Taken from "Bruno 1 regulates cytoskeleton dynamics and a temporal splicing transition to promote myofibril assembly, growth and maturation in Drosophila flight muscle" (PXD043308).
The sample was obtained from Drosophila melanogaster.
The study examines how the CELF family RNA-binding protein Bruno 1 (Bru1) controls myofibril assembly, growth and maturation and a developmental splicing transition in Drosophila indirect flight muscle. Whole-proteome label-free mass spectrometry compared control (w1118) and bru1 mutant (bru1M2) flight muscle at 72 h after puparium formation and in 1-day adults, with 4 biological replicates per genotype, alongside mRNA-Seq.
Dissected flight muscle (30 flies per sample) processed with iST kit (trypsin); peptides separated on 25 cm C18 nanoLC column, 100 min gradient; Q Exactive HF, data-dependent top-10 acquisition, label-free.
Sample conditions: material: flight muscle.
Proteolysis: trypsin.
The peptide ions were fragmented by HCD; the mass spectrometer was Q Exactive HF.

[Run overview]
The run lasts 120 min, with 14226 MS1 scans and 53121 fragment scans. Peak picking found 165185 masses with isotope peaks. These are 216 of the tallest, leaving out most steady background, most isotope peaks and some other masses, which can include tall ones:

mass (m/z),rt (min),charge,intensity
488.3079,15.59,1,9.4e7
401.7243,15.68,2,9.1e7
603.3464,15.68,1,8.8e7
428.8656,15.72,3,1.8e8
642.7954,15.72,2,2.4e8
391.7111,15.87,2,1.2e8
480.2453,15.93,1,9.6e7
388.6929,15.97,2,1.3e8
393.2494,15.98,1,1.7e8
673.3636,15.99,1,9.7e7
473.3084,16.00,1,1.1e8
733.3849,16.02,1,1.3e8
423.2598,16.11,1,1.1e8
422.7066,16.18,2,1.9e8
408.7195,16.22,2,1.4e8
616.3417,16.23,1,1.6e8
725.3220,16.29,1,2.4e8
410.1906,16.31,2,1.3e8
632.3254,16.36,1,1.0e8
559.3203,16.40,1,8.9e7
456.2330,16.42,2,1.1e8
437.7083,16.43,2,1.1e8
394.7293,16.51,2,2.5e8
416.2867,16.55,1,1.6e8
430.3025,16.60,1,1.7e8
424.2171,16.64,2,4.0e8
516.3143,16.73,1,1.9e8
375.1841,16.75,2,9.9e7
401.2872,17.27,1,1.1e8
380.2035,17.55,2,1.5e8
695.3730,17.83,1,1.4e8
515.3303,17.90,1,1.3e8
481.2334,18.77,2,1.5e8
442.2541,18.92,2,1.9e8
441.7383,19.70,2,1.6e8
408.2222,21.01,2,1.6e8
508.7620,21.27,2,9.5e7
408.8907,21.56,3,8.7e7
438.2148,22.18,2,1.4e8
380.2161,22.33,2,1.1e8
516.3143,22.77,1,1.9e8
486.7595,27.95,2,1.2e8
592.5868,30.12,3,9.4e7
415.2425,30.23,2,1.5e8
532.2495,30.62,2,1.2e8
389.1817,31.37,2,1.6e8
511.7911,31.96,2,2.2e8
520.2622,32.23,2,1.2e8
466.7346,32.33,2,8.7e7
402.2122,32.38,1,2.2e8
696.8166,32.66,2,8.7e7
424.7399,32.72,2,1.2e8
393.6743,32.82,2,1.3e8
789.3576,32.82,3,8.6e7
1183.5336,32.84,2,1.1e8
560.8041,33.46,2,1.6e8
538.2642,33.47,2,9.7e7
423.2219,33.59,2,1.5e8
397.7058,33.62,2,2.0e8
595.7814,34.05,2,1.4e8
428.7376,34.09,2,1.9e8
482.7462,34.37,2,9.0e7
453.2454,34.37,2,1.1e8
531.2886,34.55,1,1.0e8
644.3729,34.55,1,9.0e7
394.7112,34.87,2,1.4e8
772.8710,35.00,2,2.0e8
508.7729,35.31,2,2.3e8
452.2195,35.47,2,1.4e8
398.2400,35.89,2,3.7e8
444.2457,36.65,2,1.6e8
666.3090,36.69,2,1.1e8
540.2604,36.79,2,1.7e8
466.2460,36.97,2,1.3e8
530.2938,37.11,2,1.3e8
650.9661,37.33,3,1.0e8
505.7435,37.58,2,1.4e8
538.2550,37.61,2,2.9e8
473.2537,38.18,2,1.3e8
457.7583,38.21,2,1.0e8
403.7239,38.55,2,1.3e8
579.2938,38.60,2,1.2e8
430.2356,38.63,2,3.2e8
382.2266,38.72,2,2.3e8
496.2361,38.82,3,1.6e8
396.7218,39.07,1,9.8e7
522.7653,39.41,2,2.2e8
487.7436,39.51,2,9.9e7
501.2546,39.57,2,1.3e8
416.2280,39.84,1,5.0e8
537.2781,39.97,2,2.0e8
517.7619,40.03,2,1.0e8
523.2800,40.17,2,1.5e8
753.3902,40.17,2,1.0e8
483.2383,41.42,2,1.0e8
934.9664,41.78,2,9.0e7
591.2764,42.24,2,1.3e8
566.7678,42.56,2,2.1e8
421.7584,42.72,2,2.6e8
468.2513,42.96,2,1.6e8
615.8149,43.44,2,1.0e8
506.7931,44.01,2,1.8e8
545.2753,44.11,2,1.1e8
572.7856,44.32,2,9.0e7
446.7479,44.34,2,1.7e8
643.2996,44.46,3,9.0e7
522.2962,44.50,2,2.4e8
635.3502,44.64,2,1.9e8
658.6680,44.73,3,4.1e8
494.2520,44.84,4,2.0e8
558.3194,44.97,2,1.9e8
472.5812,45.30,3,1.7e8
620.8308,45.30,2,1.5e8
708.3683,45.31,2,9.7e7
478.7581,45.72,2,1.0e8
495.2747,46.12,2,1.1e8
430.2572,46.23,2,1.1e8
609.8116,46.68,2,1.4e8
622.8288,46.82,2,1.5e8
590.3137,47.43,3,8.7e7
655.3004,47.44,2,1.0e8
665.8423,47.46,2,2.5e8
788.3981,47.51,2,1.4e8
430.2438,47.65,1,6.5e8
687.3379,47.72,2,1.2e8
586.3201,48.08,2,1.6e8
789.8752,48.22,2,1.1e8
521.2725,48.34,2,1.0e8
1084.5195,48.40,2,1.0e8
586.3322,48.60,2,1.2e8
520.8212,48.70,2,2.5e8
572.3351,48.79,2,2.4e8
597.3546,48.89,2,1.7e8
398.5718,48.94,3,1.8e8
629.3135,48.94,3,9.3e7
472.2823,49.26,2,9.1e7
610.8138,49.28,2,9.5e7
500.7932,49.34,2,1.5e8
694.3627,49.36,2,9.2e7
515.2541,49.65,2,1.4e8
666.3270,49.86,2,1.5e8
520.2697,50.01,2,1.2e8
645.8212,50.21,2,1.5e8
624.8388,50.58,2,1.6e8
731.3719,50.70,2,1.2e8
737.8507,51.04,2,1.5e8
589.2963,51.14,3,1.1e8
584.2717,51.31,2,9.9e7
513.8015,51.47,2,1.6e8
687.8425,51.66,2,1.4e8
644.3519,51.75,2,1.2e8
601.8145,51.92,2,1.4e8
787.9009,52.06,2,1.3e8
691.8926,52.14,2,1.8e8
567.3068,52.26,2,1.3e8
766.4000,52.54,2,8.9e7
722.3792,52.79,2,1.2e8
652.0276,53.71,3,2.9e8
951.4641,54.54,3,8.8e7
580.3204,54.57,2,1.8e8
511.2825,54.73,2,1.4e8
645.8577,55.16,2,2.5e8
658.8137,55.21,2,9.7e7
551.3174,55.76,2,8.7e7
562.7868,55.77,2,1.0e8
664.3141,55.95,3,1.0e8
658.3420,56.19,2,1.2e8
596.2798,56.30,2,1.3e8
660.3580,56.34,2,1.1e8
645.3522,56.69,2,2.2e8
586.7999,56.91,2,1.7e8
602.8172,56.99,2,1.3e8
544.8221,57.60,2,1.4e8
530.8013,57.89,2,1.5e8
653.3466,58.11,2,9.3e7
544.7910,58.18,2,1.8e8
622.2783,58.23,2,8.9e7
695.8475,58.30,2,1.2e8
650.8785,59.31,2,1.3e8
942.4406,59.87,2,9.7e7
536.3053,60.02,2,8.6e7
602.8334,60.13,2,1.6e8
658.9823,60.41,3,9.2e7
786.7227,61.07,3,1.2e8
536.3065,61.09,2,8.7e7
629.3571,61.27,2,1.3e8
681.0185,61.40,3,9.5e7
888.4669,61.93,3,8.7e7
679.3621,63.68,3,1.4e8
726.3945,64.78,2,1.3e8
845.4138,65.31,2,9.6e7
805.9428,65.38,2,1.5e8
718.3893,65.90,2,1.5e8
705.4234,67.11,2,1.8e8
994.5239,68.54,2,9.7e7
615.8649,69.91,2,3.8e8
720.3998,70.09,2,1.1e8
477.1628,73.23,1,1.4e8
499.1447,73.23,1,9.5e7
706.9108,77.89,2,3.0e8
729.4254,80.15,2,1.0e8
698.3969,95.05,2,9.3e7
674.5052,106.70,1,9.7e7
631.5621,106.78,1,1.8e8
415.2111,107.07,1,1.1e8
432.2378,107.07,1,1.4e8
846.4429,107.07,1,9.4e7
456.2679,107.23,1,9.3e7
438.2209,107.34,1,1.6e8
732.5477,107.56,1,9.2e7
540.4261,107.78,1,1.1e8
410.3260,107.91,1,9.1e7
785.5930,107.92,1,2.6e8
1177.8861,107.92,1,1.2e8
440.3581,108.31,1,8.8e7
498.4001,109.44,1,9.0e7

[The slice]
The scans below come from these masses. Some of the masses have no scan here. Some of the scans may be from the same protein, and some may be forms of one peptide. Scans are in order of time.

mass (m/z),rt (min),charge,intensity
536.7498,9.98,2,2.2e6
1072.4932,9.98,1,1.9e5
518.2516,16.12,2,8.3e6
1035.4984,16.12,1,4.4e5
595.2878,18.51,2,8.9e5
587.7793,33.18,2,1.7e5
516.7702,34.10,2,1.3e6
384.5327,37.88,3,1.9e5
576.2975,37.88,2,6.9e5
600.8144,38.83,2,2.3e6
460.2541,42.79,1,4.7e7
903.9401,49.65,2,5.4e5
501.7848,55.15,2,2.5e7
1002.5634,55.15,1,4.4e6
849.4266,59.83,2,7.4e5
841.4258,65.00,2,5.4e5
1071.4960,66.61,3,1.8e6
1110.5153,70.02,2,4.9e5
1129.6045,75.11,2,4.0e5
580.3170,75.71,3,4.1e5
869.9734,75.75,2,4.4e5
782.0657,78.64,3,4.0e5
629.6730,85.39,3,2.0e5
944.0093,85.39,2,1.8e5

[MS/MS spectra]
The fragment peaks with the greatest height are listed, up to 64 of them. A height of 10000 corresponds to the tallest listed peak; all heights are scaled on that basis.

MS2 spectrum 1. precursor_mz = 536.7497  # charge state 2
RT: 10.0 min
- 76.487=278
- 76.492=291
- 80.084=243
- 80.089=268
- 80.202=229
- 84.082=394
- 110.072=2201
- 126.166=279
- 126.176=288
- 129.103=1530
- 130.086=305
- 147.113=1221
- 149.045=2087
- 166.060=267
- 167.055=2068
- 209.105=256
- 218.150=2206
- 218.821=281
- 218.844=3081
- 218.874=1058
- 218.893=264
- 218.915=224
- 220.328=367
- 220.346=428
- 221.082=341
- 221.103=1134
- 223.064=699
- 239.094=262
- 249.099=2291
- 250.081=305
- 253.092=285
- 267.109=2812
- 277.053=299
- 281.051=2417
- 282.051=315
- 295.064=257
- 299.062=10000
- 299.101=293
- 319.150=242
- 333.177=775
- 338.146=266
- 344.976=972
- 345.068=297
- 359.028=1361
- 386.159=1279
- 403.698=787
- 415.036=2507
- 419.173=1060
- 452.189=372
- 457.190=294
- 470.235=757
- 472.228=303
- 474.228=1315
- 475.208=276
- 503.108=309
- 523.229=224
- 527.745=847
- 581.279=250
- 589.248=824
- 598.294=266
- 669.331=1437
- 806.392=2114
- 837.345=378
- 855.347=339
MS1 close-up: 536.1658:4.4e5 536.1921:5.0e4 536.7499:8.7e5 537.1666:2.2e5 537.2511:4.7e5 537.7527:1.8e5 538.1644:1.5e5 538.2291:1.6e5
Annotated peaks: 84.08 immonium K-NH3, 110.07 immonium H, 129.10 y1-H2O, 130.09 y1-NH3, 147.11 y1, 218.15 y2, 249.10 b2-H2O, 267.11 b2, 333.18 y3, 386.16 b3-H2O, 403.70 y7^2, 419.17 b7-H2O^2, 452.19 int(AQHD), 457.19 b4-H2O, 470.24 y4, 472.23 y8^2, 475.21 b4, 527.75 precursor-H2O^2, 598.29 y5, 669.33 y6, 806.39 y7, 837.35 b7-H2O, 855.35 b7
Shortlist:
#1 EHHAQHDAK, confident, 99%

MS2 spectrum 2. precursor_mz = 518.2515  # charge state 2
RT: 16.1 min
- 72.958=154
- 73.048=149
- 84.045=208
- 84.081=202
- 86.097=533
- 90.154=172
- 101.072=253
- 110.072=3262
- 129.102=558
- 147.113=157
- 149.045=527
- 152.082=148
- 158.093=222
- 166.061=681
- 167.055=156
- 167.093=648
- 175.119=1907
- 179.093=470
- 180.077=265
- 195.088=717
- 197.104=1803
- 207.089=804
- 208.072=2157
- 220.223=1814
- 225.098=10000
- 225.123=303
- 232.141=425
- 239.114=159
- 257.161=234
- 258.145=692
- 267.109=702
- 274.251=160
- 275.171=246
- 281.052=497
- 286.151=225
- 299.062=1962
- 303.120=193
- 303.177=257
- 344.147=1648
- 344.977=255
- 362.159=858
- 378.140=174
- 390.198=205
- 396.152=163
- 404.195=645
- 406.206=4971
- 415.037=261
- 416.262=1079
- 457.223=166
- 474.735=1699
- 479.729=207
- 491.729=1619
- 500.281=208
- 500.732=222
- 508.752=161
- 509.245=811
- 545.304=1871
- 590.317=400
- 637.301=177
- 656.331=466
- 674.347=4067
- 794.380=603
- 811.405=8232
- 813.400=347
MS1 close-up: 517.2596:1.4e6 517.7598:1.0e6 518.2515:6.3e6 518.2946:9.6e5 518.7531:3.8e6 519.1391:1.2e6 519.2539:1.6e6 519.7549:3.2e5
Annotated peaks: 84.05 immonium E-H2O, 86.10 immonium L/I, 101.07 immonium Q, 110.07 immonium H, 158.09 y1-NH3, 175.12 y1, 197.10 a2, 207.09 b2-H2O, 225.10 b2, 239.11 int(HE-CO), 267.11 int(HE), 286.15 y2-NH3, 303.18 y2, 344.15 b3-H2O, 362.16 b3, 378.14 int(HEE-H2O), 396.15 int(HEE), 406.21 y6^2, 416.26 y3, 474.74 y7^2, 509.25 precursor-H2O^2, 545.30 y4, 656.33 y5-H2O, 674.35 y5, 794.38 y6-NH3, 811.41 y6
Shortlist:
#1 SHHEELQR, confident, 99%

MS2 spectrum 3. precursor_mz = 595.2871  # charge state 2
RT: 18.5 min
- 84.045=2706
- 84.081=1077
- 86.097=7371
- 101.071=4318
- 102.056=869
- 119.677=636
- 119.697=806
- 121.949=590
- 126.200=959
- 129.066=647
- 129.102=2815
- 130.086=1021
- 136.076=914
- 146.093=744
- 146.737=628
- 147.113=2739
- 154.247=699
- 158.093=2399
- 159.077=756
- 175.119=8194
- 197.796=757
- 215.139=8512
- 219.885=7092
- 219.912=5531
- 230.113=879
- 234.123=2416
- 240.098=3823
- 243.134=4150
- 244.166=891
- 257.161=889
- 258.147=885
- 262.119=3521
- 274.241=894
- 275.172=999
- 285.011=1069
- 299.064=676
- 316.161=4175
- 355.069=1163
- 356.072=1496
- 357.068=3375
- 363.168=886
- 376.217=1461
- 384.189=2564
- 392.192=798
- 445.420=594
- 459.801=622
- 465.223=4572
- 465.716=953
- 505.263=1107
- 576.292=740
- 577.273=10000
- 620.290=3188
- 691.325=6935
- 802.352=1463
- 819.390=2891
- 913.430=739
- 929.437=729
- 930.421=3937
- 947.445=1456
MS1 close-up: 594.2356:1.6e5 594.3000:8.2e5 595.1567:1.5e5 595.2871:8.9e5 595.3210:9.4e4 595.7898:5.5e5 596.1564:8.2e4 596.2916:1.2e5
Annotated peaks: 84.05 immonium E-H2O, 84.08 immonium K-NH3, 86.10 immonium L/I, 101.07 immonium Q, 102.06 immonium E, 129.10 y1-H2O, 130.09 y1-NH3, 147.11 y1, 215.14 a2, 243.13 b2, 257.16 y2-H2O, 258.15 y2-NH3, 275.17 y2, 376.22 y3, 465.22 y8-H2O^2, 465.72 y8-NH3^2, 505.26 y4, 620.29 y5, 691.33 y6, 802.35 y7-NH3, 819.39 y7, 929.44 y8-H2O, 930.42 y8-NH3, 947.45 y8
Shortlist:
#1 LEQQADETQK, confident, 99%

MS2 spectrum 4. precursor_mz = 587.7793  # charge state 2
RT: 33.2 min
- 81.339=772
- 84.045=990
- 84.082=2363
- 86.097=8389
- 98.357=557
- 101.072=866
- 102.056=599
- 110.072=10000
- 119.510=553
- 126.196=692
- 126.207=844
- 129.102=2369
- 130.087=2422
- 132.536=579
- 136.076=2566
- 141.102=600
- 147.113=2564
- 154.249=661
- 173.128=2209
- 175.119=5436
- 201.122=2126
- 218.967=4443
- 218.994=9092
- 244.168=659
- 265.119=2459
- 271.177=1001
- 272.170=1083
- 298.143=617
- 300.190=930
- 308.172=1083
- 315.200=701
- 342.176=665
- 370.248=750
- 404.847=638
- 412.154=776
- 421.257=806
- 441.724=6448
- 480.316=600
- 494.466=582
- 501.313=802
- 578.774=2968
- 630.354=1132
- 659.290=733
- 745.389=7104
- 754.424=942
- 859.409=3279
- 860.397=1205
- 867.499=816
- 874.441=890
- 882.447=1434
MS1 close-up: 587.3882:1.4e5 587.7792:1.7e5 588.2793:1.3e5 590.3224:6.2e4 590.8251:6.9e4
Annotated peaks: 84.05 immonium E-H2O, 86.10 immonium L/I, 102.06 a1, 110.07 immonium H, 136.08 immonium Y, 175.12 y1, 265.12 a2, 370.25 y3-NH3, 412.15 b3-H2O, 441.72 y7^2, 501.31 y4, 578.77 precursor-H2O^2, 630.35 y5, 745.39 y6, 882.45 y7
Shortlist:
#1 EYHDENIVR, fairly confident, 85%

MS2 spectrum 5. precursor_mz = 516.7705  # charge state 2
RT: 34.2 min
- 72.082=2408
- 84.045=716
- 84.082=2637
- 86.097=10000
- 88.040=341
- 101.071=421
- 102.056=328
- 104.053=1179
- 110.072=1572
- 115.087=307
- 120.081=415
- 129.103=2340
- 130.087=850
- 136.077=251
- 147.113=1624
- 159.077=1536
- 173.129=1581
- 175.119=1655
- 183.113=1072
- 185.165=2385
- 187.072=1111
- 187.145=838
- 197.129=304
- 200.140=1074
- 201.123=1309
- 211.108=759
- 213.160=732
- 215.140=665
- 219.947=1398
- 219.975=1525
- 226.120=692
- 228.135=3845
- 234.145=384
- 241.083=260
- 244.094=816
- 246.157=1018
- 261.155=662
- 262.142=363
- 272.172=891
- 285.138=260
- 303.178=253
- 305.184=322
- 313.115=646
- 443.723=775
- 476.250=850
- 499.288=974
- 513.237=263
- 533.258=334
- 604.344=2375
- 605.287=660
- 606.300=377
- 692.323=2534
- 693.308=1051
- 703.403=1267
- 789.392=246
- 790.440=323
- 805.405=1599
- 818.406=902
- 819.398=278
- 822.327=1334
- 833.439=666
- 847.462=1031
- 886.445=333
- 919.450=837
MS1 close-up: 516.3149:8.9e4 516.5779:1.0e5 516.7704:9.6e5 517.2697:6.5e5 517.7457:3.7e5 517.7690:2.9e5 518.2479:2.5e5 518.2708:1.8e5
Annotated peaks: 84.05 immonium E-H2O, 84.08 immonium K-NH3, 86.10 immonium L/I, 102.06 immonium E, 129.10 y1-H2O, 130.09 y1-NH3, 147.11 y1, 200.14 a2, 211.11 b2-NH3, 228.14 b2, 234.15 y2, 305.18 y3, 476.25 y5, 605.29 y6, 692.32 y7, 805.41 y8, 919.45 y9
Shortlist:
#1 LNLSEGNASK, confident, 99%
Further peaks fit a co-eluting peptide: DAGSVSTLQR, charge 2, m/z 517.27; its peaks: 175.12 y1, 187.07 b2, 244.09 b3, 303.18 y2, 604.34 y5, 790.44 y7, 847.46 y8

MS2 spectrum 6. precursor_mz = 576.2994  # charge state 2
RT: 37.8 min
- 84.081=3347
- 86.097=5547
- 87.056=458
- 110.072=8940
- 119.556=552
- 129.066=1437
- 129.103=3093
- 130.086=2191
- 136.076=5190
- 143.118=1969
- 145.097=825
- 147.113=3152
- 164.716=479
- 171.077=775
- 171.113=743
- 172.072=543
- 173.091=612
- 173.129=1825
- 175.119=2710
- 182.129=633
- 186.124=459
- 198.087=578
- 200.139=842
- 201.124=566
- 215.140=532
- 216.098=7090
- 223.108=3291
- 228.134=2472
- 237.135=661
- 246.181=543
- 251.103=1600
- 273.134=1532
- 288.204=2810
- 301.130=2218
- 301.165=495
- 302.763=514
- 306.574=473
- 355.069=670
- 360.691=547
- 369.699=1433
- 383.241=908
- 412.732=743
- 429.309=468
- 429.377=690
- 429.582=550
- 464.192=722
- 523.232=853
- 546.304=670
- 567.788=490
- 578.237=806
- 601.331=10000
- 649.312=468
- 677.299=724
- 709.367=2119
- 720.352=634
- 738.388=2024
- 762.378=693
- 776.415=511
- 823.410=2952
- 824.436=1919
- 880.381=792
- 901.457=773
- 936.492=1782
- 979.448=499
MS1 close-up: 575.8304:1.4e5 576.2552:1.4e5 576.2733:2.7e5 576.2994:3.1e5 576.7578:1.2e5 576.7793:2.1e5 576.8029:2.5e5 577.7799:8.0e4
Annotated peaks: 84.08 immonium K-NH3, 86.10 immonium L/I, 87.06 immonium N, 110.07 immonium H, 129.10 y1-H2O, 130.09 y1-NH3, 136.08 immonium Y, 147.11 y1, 198.09 b2-H2O, 216.10 b2, 246.18 y2, 383.24 y3, 464.19 int(YYH), 546.30 y4, 567.79 precursor-NH3^2, 578.24 int(NYYH), 709.37 y5, 823.41 y6, 936.49 y7
Shortlist:
#1 TNINYYHVK, fairly confident, 90%

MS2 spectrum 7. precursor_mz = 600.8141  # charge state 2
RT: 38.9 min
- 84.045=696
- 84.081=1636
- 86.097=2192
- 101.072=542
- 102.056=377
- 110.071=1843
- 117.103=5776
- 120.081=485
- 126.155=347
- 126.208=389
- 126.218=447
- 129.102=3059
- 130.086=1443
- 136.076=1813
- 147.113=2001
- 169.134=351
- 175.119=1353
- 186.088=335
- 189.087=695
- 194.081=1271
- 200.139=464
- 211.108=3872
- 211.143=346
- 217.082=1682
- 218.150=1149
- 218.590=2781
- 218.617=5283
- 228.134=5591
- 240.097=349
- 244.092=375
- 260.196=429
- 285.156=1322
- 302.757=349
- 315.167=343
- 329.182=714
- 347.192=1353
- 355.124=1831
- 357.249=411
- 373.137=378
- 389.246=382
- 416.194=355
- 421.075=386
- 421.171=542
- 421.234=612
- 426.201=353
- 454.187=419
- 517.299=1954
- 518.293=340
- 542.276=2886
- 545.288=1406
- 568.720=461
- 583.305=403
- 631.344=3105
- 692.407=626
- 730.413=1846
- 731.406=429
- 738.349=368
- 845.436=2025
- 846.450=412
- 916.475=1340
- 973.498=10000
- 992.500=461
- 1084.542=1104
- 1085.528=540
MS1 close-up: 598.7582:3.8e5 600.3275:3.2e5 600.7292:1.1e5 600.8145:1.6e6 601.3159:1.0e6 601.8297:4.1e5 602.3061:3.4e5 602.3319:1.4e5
Annotated peaks: 84.05 immonium E-H2O, 84.08 immonium K-NH3, 86.10 immonium L/I, 101.07 immonium Q, 102.06 immonium E, 129.10 y1-H2O, 130.09 y1-NH3, 147.11 y1, 186.09 int(QG), 200.14 a2, 211.11 b2-NH3, 218.15 y2, 228.13 b2, 244.09 int(GAD), 285.16 b3, 329.18 y3-H2O, 347.19 y3, 454.19 b5-NH3, 517.30 y5, 542.28 y11-H2O^2, 631.34 y6, 730.41 y7, 845.44 y8, 916.48 y9, 973.50 y10
Shortlist:
#1 VQGADVNGLEAK, confident, 99%

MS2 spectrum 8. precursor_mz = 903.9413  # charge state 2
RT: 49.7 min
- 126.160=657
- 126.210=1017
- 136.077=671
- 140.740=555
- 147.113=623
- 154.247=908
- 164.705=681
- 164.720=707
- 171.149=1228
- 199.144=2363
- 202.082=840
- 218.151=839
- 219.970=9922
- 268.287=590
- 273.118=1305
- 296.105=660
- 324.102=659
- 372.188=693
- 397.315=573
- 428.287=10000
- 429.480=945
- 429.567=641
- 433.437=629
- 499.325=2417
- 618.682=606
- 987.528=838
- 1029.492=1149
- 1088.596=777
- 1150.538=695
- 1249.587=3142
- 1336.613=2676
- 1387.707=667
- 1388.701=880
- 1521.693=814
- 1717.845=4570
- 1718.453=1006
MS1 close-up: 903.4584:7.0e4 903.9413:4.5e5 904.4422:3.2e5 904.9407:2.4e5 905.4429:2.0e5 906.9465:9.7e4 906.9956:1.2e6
Annotated peaks: no ion series assigned
Shortlist: unassigned

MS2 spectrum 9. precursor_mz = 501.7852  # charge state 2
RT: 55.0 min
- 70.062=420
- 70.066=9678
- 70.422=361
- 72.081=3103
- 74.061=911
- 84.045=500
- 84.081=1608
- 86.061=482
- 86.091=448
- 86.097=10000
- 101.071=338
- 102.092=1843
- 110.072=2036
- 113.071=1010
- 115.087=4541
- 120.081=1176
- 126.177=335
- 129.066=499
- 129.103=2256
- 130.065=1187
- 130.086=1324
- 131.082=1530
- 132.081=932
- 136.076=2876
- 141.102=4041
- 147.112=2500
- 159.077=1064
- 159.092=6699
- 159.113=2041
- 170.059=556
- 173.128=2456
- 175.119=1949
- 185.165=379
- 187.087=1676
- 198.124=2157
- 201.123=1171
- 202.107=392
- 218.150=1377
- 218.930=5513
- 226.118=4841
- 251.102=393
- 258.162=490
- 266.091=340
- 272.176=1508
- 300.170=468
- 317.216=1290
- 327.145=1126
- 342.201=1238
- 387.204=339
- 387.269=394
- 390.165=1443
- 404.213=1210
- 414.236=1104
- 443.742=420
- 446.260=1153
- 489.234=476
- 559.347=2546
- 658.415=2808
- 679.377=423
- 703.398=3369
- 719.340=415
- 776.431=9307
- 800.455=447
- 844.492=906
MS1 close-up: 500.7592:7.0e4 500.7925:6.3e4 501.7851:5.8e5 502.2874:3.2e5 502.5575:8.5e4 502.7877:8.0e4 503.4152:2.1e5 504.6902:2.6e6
Annotated peaks: 72.08 immonium V, 74.06 immonium T, 84.05 immonium E-H2O, 84.08 immonium K-NH3, 86.10 immonium L/I, 129.10 y1-H2O, 130.09 y1-NH3, 131.08 a2, 147.11 y1, 159.08 b2, 159.09 immonium W, 201.12 y2-NH3, 218.15 y2, 317.22 y3, 327.15 b3-H2O, 342.20 int(VLE), 387.20 int(TWV), 414.24 y7-NH3^2, 446.26 y4, 559.35 y5, 658.42 y6, 844.49 y7
Shortlist:
#1 GTWVLEVAK, confident, 99%

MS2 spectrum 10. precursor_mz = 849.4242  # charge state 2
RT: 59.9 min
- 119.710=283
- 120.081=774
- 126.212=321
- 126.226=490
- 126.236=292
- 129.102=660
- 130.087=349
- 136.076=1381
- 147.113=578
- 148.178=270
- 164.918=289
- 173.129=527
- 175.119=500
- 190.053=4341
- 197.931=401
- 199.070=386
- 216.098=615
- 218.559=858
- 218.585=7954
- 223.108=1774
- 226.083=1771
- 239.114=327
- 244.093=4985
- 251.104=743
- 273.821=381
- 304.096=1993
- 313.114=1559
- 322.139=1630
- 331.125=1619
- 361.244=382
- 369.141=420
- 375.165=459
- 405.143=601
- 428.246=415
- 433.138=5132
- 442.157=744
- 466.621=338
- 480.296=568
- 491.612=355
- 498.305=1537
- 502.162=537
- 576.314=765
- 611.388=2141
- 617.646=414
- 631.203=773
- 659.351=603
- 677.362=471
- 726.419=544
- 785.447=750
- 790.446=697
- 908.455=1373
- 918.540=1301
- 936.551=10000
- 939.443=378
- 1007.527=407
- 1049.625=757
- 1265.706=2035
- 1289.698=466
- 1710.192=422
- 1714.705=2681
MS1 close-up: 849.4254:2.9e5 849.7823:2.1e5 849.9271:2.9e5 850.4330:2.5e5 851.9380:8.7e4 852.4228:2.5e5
Annotated peaks: 129.10 y1-H2O, 130.09 y1-NH3, 147.11 y1, 190.05 b1, 216.10 int(NE-CO), 226.08 int(NE-H2O), 239.11 int(HT), 244.09 int(NE), 304.10 b2, 313.11 int(NES-H2O), 331.13 int(NES), 361.24 y3, 369.14 b3-CH4SO, 405.14 a3, 433.14 b3, 480.30 y4-H2O, 498.31 y4, 502.16 b4-H2O, 576.31 int(PIDIH), 611.39 y5, 631.20 b5-H2O, 677.36 int(PIDIHT), 726.42 y6, 918.54 y8-H2O, 936.55 y8, 1265.71 y11
Shortlist:
#1 [+42.0106]-M[+15.9949]NESEIPIDIHTLK, confident, 99%

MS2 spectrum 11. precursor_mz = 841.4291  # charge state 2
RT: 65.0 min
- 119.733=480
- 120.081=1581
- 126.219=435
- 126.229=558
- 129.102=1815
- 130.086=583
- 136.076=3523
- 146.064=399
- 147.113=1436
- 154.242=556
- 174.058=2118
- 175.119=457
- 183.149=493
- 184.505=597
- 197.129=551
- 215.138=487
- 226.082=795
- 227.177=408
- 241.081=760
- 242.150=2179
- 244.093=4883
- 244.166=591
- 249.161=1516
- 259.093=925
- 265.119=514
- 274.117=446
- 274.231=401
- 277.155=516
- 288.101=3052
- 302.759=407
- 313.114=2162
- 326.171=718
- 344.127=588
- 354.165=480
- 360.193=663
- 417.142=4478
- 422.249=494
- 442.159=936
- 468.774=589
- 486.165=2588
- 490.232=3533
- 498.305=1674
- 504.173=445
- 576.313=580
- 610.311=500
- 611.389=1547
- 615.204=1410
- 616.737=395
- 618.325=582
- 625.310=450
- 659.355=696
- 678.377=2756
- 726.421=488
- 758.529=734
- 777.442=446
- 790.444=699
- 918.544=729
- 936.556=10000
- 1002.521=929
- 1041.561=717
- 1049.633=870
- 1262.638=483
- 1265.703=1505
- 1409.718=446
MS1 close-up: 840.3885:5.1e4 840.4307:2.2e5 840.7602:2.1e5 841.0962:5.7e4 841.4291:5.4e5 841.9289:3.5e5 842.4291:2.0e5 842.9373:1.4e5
Compared with scan 10, this peptide measures about 15.99 Da lighter. Recurring here: that scan's y1, y4, y5, y6, y8 and y11. Moved by the same mass: that scan's b1 to 174.06, b2 to 288.10, b3 to 417.14.
Annotated peaks: 129.10 y1-H2O, 130.09 y1-NH3, 146.06 a1, 147.11 y1, 174.06 b1, 197.13 int(TL-H2O), 215.14 int(TL), 226.08 int(NE-H2O), 244.09 int(NE), 288.10 b2, 326.17 int(PID), 417.14 b3, 468.77 y8^2, 486.17 b4-H2O, 498.31 y4, 504.17 b4, 576.31 int(PIDIH), 611.39 y5, 615.20 b5-H2O, 726.42 y6, 918.54 y8-H2O, 936.56 y8, 1049.63 y9, 1265.70 y11
Shortlist:
#1 [+42.0106]-MNESEIPIDIHTLK, confident, 99%

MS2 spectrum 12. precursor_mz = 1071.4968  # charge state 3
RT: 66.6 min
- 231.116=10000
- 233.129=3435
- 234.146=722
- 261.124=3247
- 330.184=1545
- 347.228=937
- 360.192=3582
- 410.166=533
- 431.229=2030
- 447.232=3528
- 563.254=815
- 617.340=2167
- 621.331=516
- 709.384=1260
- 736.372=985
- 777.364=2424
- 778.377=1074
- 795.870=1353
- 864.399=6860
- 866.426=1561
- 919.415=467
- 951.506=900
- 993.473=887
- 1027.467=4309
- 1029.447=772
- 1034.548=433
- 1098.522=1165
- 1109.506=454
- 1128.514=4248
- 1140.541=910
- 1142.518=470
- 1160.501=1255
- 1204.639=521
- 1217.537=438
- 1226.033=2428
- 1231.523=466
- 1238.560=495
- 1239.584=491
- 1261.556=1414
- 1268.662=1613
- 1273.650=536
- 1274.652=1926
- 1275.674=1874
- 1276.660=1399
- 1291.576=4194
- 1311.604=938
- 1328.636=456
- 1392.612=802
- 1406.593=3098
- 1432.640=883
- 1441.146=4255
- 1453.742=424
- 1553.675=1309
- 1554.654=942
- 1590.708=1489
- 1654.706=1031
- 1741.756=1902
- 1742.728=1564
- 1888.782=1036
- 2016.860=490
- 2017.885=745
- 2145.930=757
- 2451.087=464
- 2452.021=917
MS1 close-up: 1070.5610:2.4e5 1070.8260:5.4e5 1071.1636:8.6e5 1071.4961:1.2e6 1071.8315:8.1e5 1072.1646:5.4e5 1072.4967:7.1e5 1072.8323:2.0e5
Annotated peaks: 234.15 y2, 347.23 y3, 621.33 b5, 709.38 y6, 866.43 b8, 951.51 y8, 1034.55 y9-CH4SO, 1109.51 b11, 1217.54 y23^2, 1238.56 b12, 1268.66 y11, 1453.74 y13, 1741.76 b17-H2O, 1742.73 b17-NH3
Shortlist:
#1 IQEHIGTSGGEEGGEDYGQGLM[+15.9949]ELNTFISK, fairly confident, 90%

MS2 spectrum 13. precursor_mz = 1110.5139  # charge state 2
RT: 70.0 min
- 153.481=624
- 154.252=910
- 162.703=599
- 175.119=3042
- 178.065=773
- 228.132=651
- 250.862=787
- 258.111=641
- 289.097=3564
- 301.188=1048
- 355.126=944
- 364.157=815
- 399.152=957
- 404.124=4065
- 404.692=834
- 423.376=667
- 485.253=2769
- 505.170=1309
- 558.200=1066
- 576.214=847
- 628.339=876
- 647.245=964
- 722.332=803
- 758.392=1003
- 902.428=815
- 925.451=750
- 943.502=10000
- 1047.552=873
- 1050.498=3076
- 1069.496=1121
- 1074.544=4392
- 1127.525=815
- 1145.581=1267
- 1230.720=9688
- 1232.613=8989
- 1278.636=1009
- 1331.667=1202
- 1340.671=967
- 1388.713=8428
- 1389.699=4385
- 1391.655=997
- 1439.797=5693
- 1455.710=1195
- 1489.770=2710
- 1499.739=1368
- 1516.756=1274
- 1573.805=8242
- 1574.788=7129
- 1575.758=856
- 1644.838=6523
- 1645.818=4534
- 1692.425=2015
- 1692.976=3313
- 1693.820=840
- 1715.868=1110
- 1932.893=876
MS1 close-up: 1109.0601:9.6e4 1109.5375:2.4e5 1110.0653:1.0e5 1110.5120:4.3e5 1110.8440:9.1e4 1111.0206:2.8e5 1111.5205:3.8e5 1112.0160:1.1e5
Annotated peaks: 175.12 y1, 289.10 b2, 404.12 b3, 485.25 y3, 505.17 b4, 558.20 b5-H2O, 576.21 b5, 647.25 b6, 943.50 y7, 1074.54 y8, 1145.58 y9, 1232.61 y10, 1331.67 y11, 1388.71 y12, 1499.74 y13-NH3, 1516.76 y13, 1573.81 y14, 1644.84 y15, 1715.87 y16
Shortlist:
#1 C[+57.0215]QDTAAGQGVSAMPTFIFYR, confident, 99%

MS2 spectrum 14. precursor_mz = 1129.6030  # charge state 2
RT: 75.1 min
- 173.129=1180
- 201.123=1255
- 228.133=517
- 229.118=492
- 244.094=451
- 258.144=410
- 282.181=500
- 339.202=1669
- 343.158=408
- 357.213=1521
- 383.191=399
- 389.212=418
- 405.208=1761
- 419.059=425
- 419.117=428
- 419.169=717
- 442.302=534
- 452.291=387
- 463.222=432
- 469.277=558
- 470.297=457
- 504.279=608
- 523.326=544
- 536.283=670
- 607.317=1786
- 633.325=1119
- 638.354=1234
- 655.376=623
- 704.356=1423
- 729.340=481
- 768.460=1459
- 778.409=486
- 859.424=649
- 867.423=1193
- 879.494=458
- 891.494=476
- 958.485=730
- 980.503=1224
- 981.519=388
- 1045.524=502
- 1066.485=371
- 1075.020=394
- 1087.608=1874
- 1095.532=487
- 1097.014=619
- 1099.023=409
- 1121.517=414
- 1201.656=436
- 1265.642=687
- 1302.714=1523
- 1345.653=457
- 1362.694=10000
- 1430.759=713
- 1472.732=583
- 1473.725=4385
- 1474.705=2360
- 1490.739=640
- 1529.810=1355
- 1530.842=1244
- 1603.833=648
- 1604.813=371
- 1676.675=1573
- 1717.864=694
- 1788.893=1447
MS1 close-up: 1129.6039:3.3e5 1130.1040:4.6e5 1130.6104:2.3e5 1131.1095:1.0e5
Annotated peaks: 173.13 a2, 201.12 b2, 228.13 int(NI), 229.12 int(ID), 282.18 b3-H2O, 339.20 b4-H2O, 357.21 b4, 383.19 int(PGID), 405.21 y4, 442.30 a5, 452.29 b5-H2O, 470.30 b5, 504.28 y5, 523.33 b6-H2O, 633.33 y6, 638.35 b7-NH3, 655.38 b7, 704.36 y7, 768.46 b8, 867.42 y8, 879.49 b9-NH3, 980.50 y9, 1095.53 y10, 1265.64 y12, 1345.65 y13-NH3, 1362.69 y13, 1472.73 y14-H2O, 1473.73 y14-NH3, 1490.74 y14, 1603.83 y15, 1717.86 y16, 1788.89 y17
Shortlist:
#1 SLVGIANIQPGIDLYAEVSGNK, confident, 99%

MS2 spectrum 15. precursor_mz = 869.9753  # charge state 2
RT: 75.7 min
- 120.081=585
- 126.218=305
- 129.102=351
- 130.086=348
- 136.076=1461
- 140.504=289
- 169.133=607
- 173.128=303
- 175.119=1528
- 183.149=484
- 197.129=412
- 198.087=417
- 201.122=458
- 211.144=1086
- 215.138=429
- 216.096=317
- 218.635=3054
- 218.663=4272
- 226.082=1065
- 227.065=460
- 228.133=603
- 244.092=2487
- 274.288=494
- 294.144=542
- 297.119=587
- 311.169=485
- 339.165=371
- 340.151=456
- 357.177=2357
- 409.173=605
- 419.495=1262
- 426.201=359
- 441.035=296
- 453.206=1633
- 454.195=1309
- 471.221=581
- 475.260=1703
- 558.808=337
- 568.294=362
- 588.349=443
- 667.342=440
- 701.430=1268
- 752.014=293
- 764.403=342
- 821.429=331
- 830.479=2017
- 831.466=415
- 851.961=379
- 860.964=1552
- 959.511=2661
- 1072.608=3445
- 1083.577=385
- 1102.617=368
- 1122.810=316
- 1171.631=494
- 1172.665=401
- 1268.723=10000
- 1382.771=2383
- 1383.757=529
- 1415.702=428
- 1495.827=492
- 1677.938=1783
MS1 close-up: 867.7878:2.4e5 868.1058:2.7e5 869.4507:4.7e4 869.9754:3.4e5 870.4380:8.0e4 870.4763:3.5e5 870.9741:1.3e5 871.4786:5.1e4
Annotated peaks: 169.13 int(PV-CO), 175.12 y1, 197.13 int(PV), 216.10 a2, 226.08 b2-H2O, 227.07 b2-NH3, 228.13 int(LN), 244.09 b2, 311.17 int(NPV), 339.17 b3-H2O, 340.15 b3-NH3, 357.18 b3, 453.21 b4-H2O, 454.20 b4-NH3, 471.22 b4, 475.26 y4, 568.29 int(PVLEE), 588.35 y5, 667.34 b6, 701.43 y6, 830.48 y7, 860.96 precursor-H2O^2, 959.51 y8, 1072.61 y9, 1268.72 y11, 1382.77 y12, 1495.83 y13
Shortlist:
#1 QDLNPVLEELIAQTR, confident, 99%

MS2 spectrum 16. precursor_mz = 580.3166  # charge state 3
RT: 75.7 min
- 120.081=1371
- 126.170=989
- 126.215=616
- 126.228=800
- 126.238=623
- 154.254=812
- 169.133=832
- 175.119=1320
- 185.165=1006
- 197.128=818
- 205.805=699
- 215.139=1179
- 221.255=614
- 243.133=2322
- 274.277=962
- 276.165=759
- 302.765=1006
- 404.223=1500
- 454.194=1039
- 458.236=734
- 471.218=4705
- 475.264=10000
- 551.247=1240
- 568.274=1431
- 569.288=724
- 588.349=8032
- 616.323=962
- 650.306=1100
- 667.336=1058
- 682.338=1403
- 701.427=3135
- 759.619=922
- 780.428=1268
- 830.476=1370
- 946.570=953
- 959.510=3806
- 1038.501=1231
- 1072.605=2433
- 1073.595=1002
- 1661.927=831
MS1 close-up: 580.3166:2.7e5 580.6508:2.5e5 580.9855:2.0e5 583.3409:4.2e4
The same neutral mass as scan 15, in a different charge state and at about the same time. Recurring here: that scan's b6, y1, y4, y5, y6, y7, y8 and y9.
Annotated peaks: 169.13 int(PV-CO), 175.12 y1, 197.13 int(PV), 215.14 int(LE-CO), 243.13 int(LE), 276.17 y2, 404.22 y3, 454.19 b4-NH3, 458.24 y4-NH3, 471.22 b4, 475.26 y4, 551.25 b5-NH3, 568.27 b5, 588.35 y5, 650.31 b6-NH3, 667.34 b6, 701.43 y6, 780.43 b7, 830.48 y7, 959.51 y8, 1038.50 b9, 1072.61 y9
Shortlist:
#1 QDLNPVLEELIAQTR, confident, 99%

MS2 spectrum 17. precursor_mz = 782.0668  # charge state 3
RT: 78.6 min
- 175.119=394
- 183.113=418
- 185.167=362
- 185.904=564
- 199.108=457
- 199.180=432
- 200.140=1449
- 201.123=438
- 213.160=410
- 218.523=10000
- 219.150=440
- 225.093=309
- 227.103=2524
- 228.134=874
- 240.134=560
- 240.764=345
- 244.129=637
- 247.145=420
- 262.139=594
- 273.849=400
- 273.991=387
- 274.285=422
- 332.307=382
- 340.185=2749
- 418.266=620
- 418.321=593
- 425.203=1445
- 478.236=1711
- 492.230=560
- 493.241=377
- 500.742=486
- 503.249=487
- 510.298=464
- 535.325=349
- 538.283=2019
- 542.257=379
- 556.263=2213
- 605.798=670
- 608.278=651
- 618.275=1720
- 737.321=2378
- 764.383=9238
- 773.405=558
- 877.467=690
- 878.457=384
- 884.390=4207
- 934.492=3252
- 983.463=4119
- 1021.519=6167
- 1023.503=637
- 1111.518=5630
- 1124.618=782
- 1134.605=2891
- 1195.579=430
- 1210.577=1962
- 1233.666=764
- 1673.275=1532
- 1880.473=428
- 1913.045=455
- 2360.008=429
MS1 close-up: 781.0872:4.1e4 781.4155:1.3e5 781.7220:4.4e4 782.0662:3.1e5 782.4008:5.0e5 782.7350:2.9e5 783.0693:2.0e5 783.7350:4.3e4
Annotated peaks: 183.11 int(LS-H2O), 185.17 int(VL-CO), 199.11 int(PE-CO), 200.14 int(NL-CO), 201.12 int(LS), 213.16 int(VL), 219.15 int(FV-CO), 227.10 int(PE), 228.13 int(NL), 244.13 y2-H2O, 247.15 int(FV), 262.14 y2, 340.19 int(LPE), 425.20 y3, 492.23 b9^2, 503.25 int(PELY), 538.28 y4, 556.26 b10^2, 605.80 b11^2, 608.28 b6, 618.28 int(PELYD), 737.32 b7, 764.38 y6, 877.47 y7, 884.39 b8, 934.49 y8, 983.46 b9, 1021.52 y9, 1111.52 b10, 1134.61 y10, 1210.58 b11, 1233.67 y11
Shortlist:
#1 GDNLHAEFVQVLSGLPELYDK, confident, 99%

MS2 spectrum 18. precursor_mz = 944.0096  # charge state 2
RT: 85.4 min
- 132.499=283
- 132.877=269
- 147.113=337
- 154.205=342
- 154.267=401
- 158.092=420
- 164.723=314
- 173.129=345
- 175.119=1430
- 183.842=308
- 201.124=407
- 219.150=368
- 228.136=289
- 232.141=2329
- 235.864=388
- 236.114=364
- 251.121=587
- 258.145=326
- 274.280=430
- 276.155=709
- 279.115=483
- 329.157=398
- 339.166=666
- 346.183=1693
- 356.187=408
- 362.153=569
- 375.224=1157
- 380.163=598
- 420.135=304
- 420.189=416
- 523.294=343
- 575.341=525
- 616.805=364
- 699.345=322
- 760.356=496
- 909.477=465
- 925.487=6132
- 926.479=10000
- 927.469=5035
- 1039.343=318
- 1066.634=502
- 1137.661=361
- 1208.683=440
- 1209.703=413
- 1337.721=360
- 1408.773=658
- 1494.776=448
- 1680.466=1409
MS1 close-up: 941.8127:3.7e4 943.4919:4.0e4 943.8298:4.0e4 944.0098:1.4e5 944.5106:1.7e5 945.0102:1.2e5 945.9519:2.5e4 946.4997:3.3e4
Annotated peaks: 147.11 y1, 251.12 a2, 258.15 y2-H2O, 276.16 y2, 279.12 b2, 362.15 b3-H2O, 375.22 y3, 380.16 b3, 575.34 y5, 1066.63 y9, 1137.66 y10, 1208.68 y11, 1337.72 y12, 1408.77 y13, 1494.78 b14-H2O
Shortlist:
#1 FMTVAEAAHQLLSIVEK, confident, 99%

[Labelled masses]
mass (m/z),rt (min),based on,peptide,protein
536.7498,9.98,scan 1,EHHAQHDAK,GEO10187p1 (Q4QPR8)
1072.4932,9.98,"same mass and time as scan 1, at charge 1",EHHAQHDAK,GEO10187p1 (Q4QPR8)
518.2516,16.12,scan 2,SHHEELQR,GEO10187p1 (Q4QPR8)
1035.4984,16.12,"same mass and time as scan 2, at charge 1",SHHEELQR,GEO10187p1 (Q4QPR8)
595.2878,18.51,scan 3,LEQQADETQK,CG30291
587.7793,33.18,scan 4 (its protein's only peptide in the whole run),EYHDENIVR,Rbp4 (rests on one peptide)
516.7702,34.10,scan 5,LNLSEGNASK,CG30291
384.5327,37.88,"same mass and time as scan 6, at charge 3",TNINYYHVK,CG30291
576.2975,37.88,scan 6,TNINYYHVK,CG30291
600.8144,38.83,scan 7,VQGADVNGLEAK,Txl
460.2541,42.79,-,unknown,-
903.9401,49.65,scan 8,unknown,-
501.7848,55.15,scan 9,GTWVLEVAK,GEO10187p1 (Q4QPR8)
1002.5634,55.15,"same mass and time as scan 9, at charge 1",GTWVLEVAK,GEO10187p1 (Q4QPR8)
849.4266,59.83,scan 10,[+42.0106]-M[+15.9949]NESEIPIDIHTLK,CG30291
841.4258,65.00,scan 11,[+42.0106]-MNESEIPIDIHTLK,CG30291
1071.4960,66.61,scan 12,IQEHIGTSGGEEGGEDYGQGLM[+15.9949]ELNTFISK,Txl
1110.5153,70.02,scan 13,C[+57.0215]QDTAAGQGVSAMPTFIFYR,Txl
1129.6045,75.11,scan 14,SLVGIANIQPGIDLYAEVSGNK,CG30291
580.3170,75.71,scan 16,QDLNPVLEELIAQTR,CG30291
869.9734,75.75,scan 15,QDLNPVLEELIAQTR,CG30291
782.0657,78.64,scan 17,GDNLHAEFVQVLSGLPELYDK,CG30291
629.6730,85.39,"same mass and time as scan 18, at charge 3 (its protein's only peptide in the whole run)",FMTVAEAAHQLLSIVEK,Dph5 (rests on one peptide)
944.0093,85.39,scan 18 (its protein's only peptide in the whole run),FMTVAEAAHQLLSIVEK,Dph5 (rests on one peptide)

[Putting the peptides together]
- Scans 1, 2 and 9: 3 peptides of GEO10187p1 (Dmel\CG14483, Q4QPR8). These scans cover residues 2-10, 49-56 and 60-68 of its 82 residues.
- Scans 3, 5, 6, 10, 11, 14, 15, 16 and 17: 7 peptides of CDK5RAP3 protein homolog (CG30291, Q95SK3). These scans cover residues 1-14, 60-68, 135-144, 171-213, 249-258 and 469-483 of its 509 residues.
- Scans 7, 12 and 13: 3 peptides of Thioredoxin-like protein TXL (Txl, Q7KMR7). These scans cover residues 63-82 and 90-131 of its 287 residues.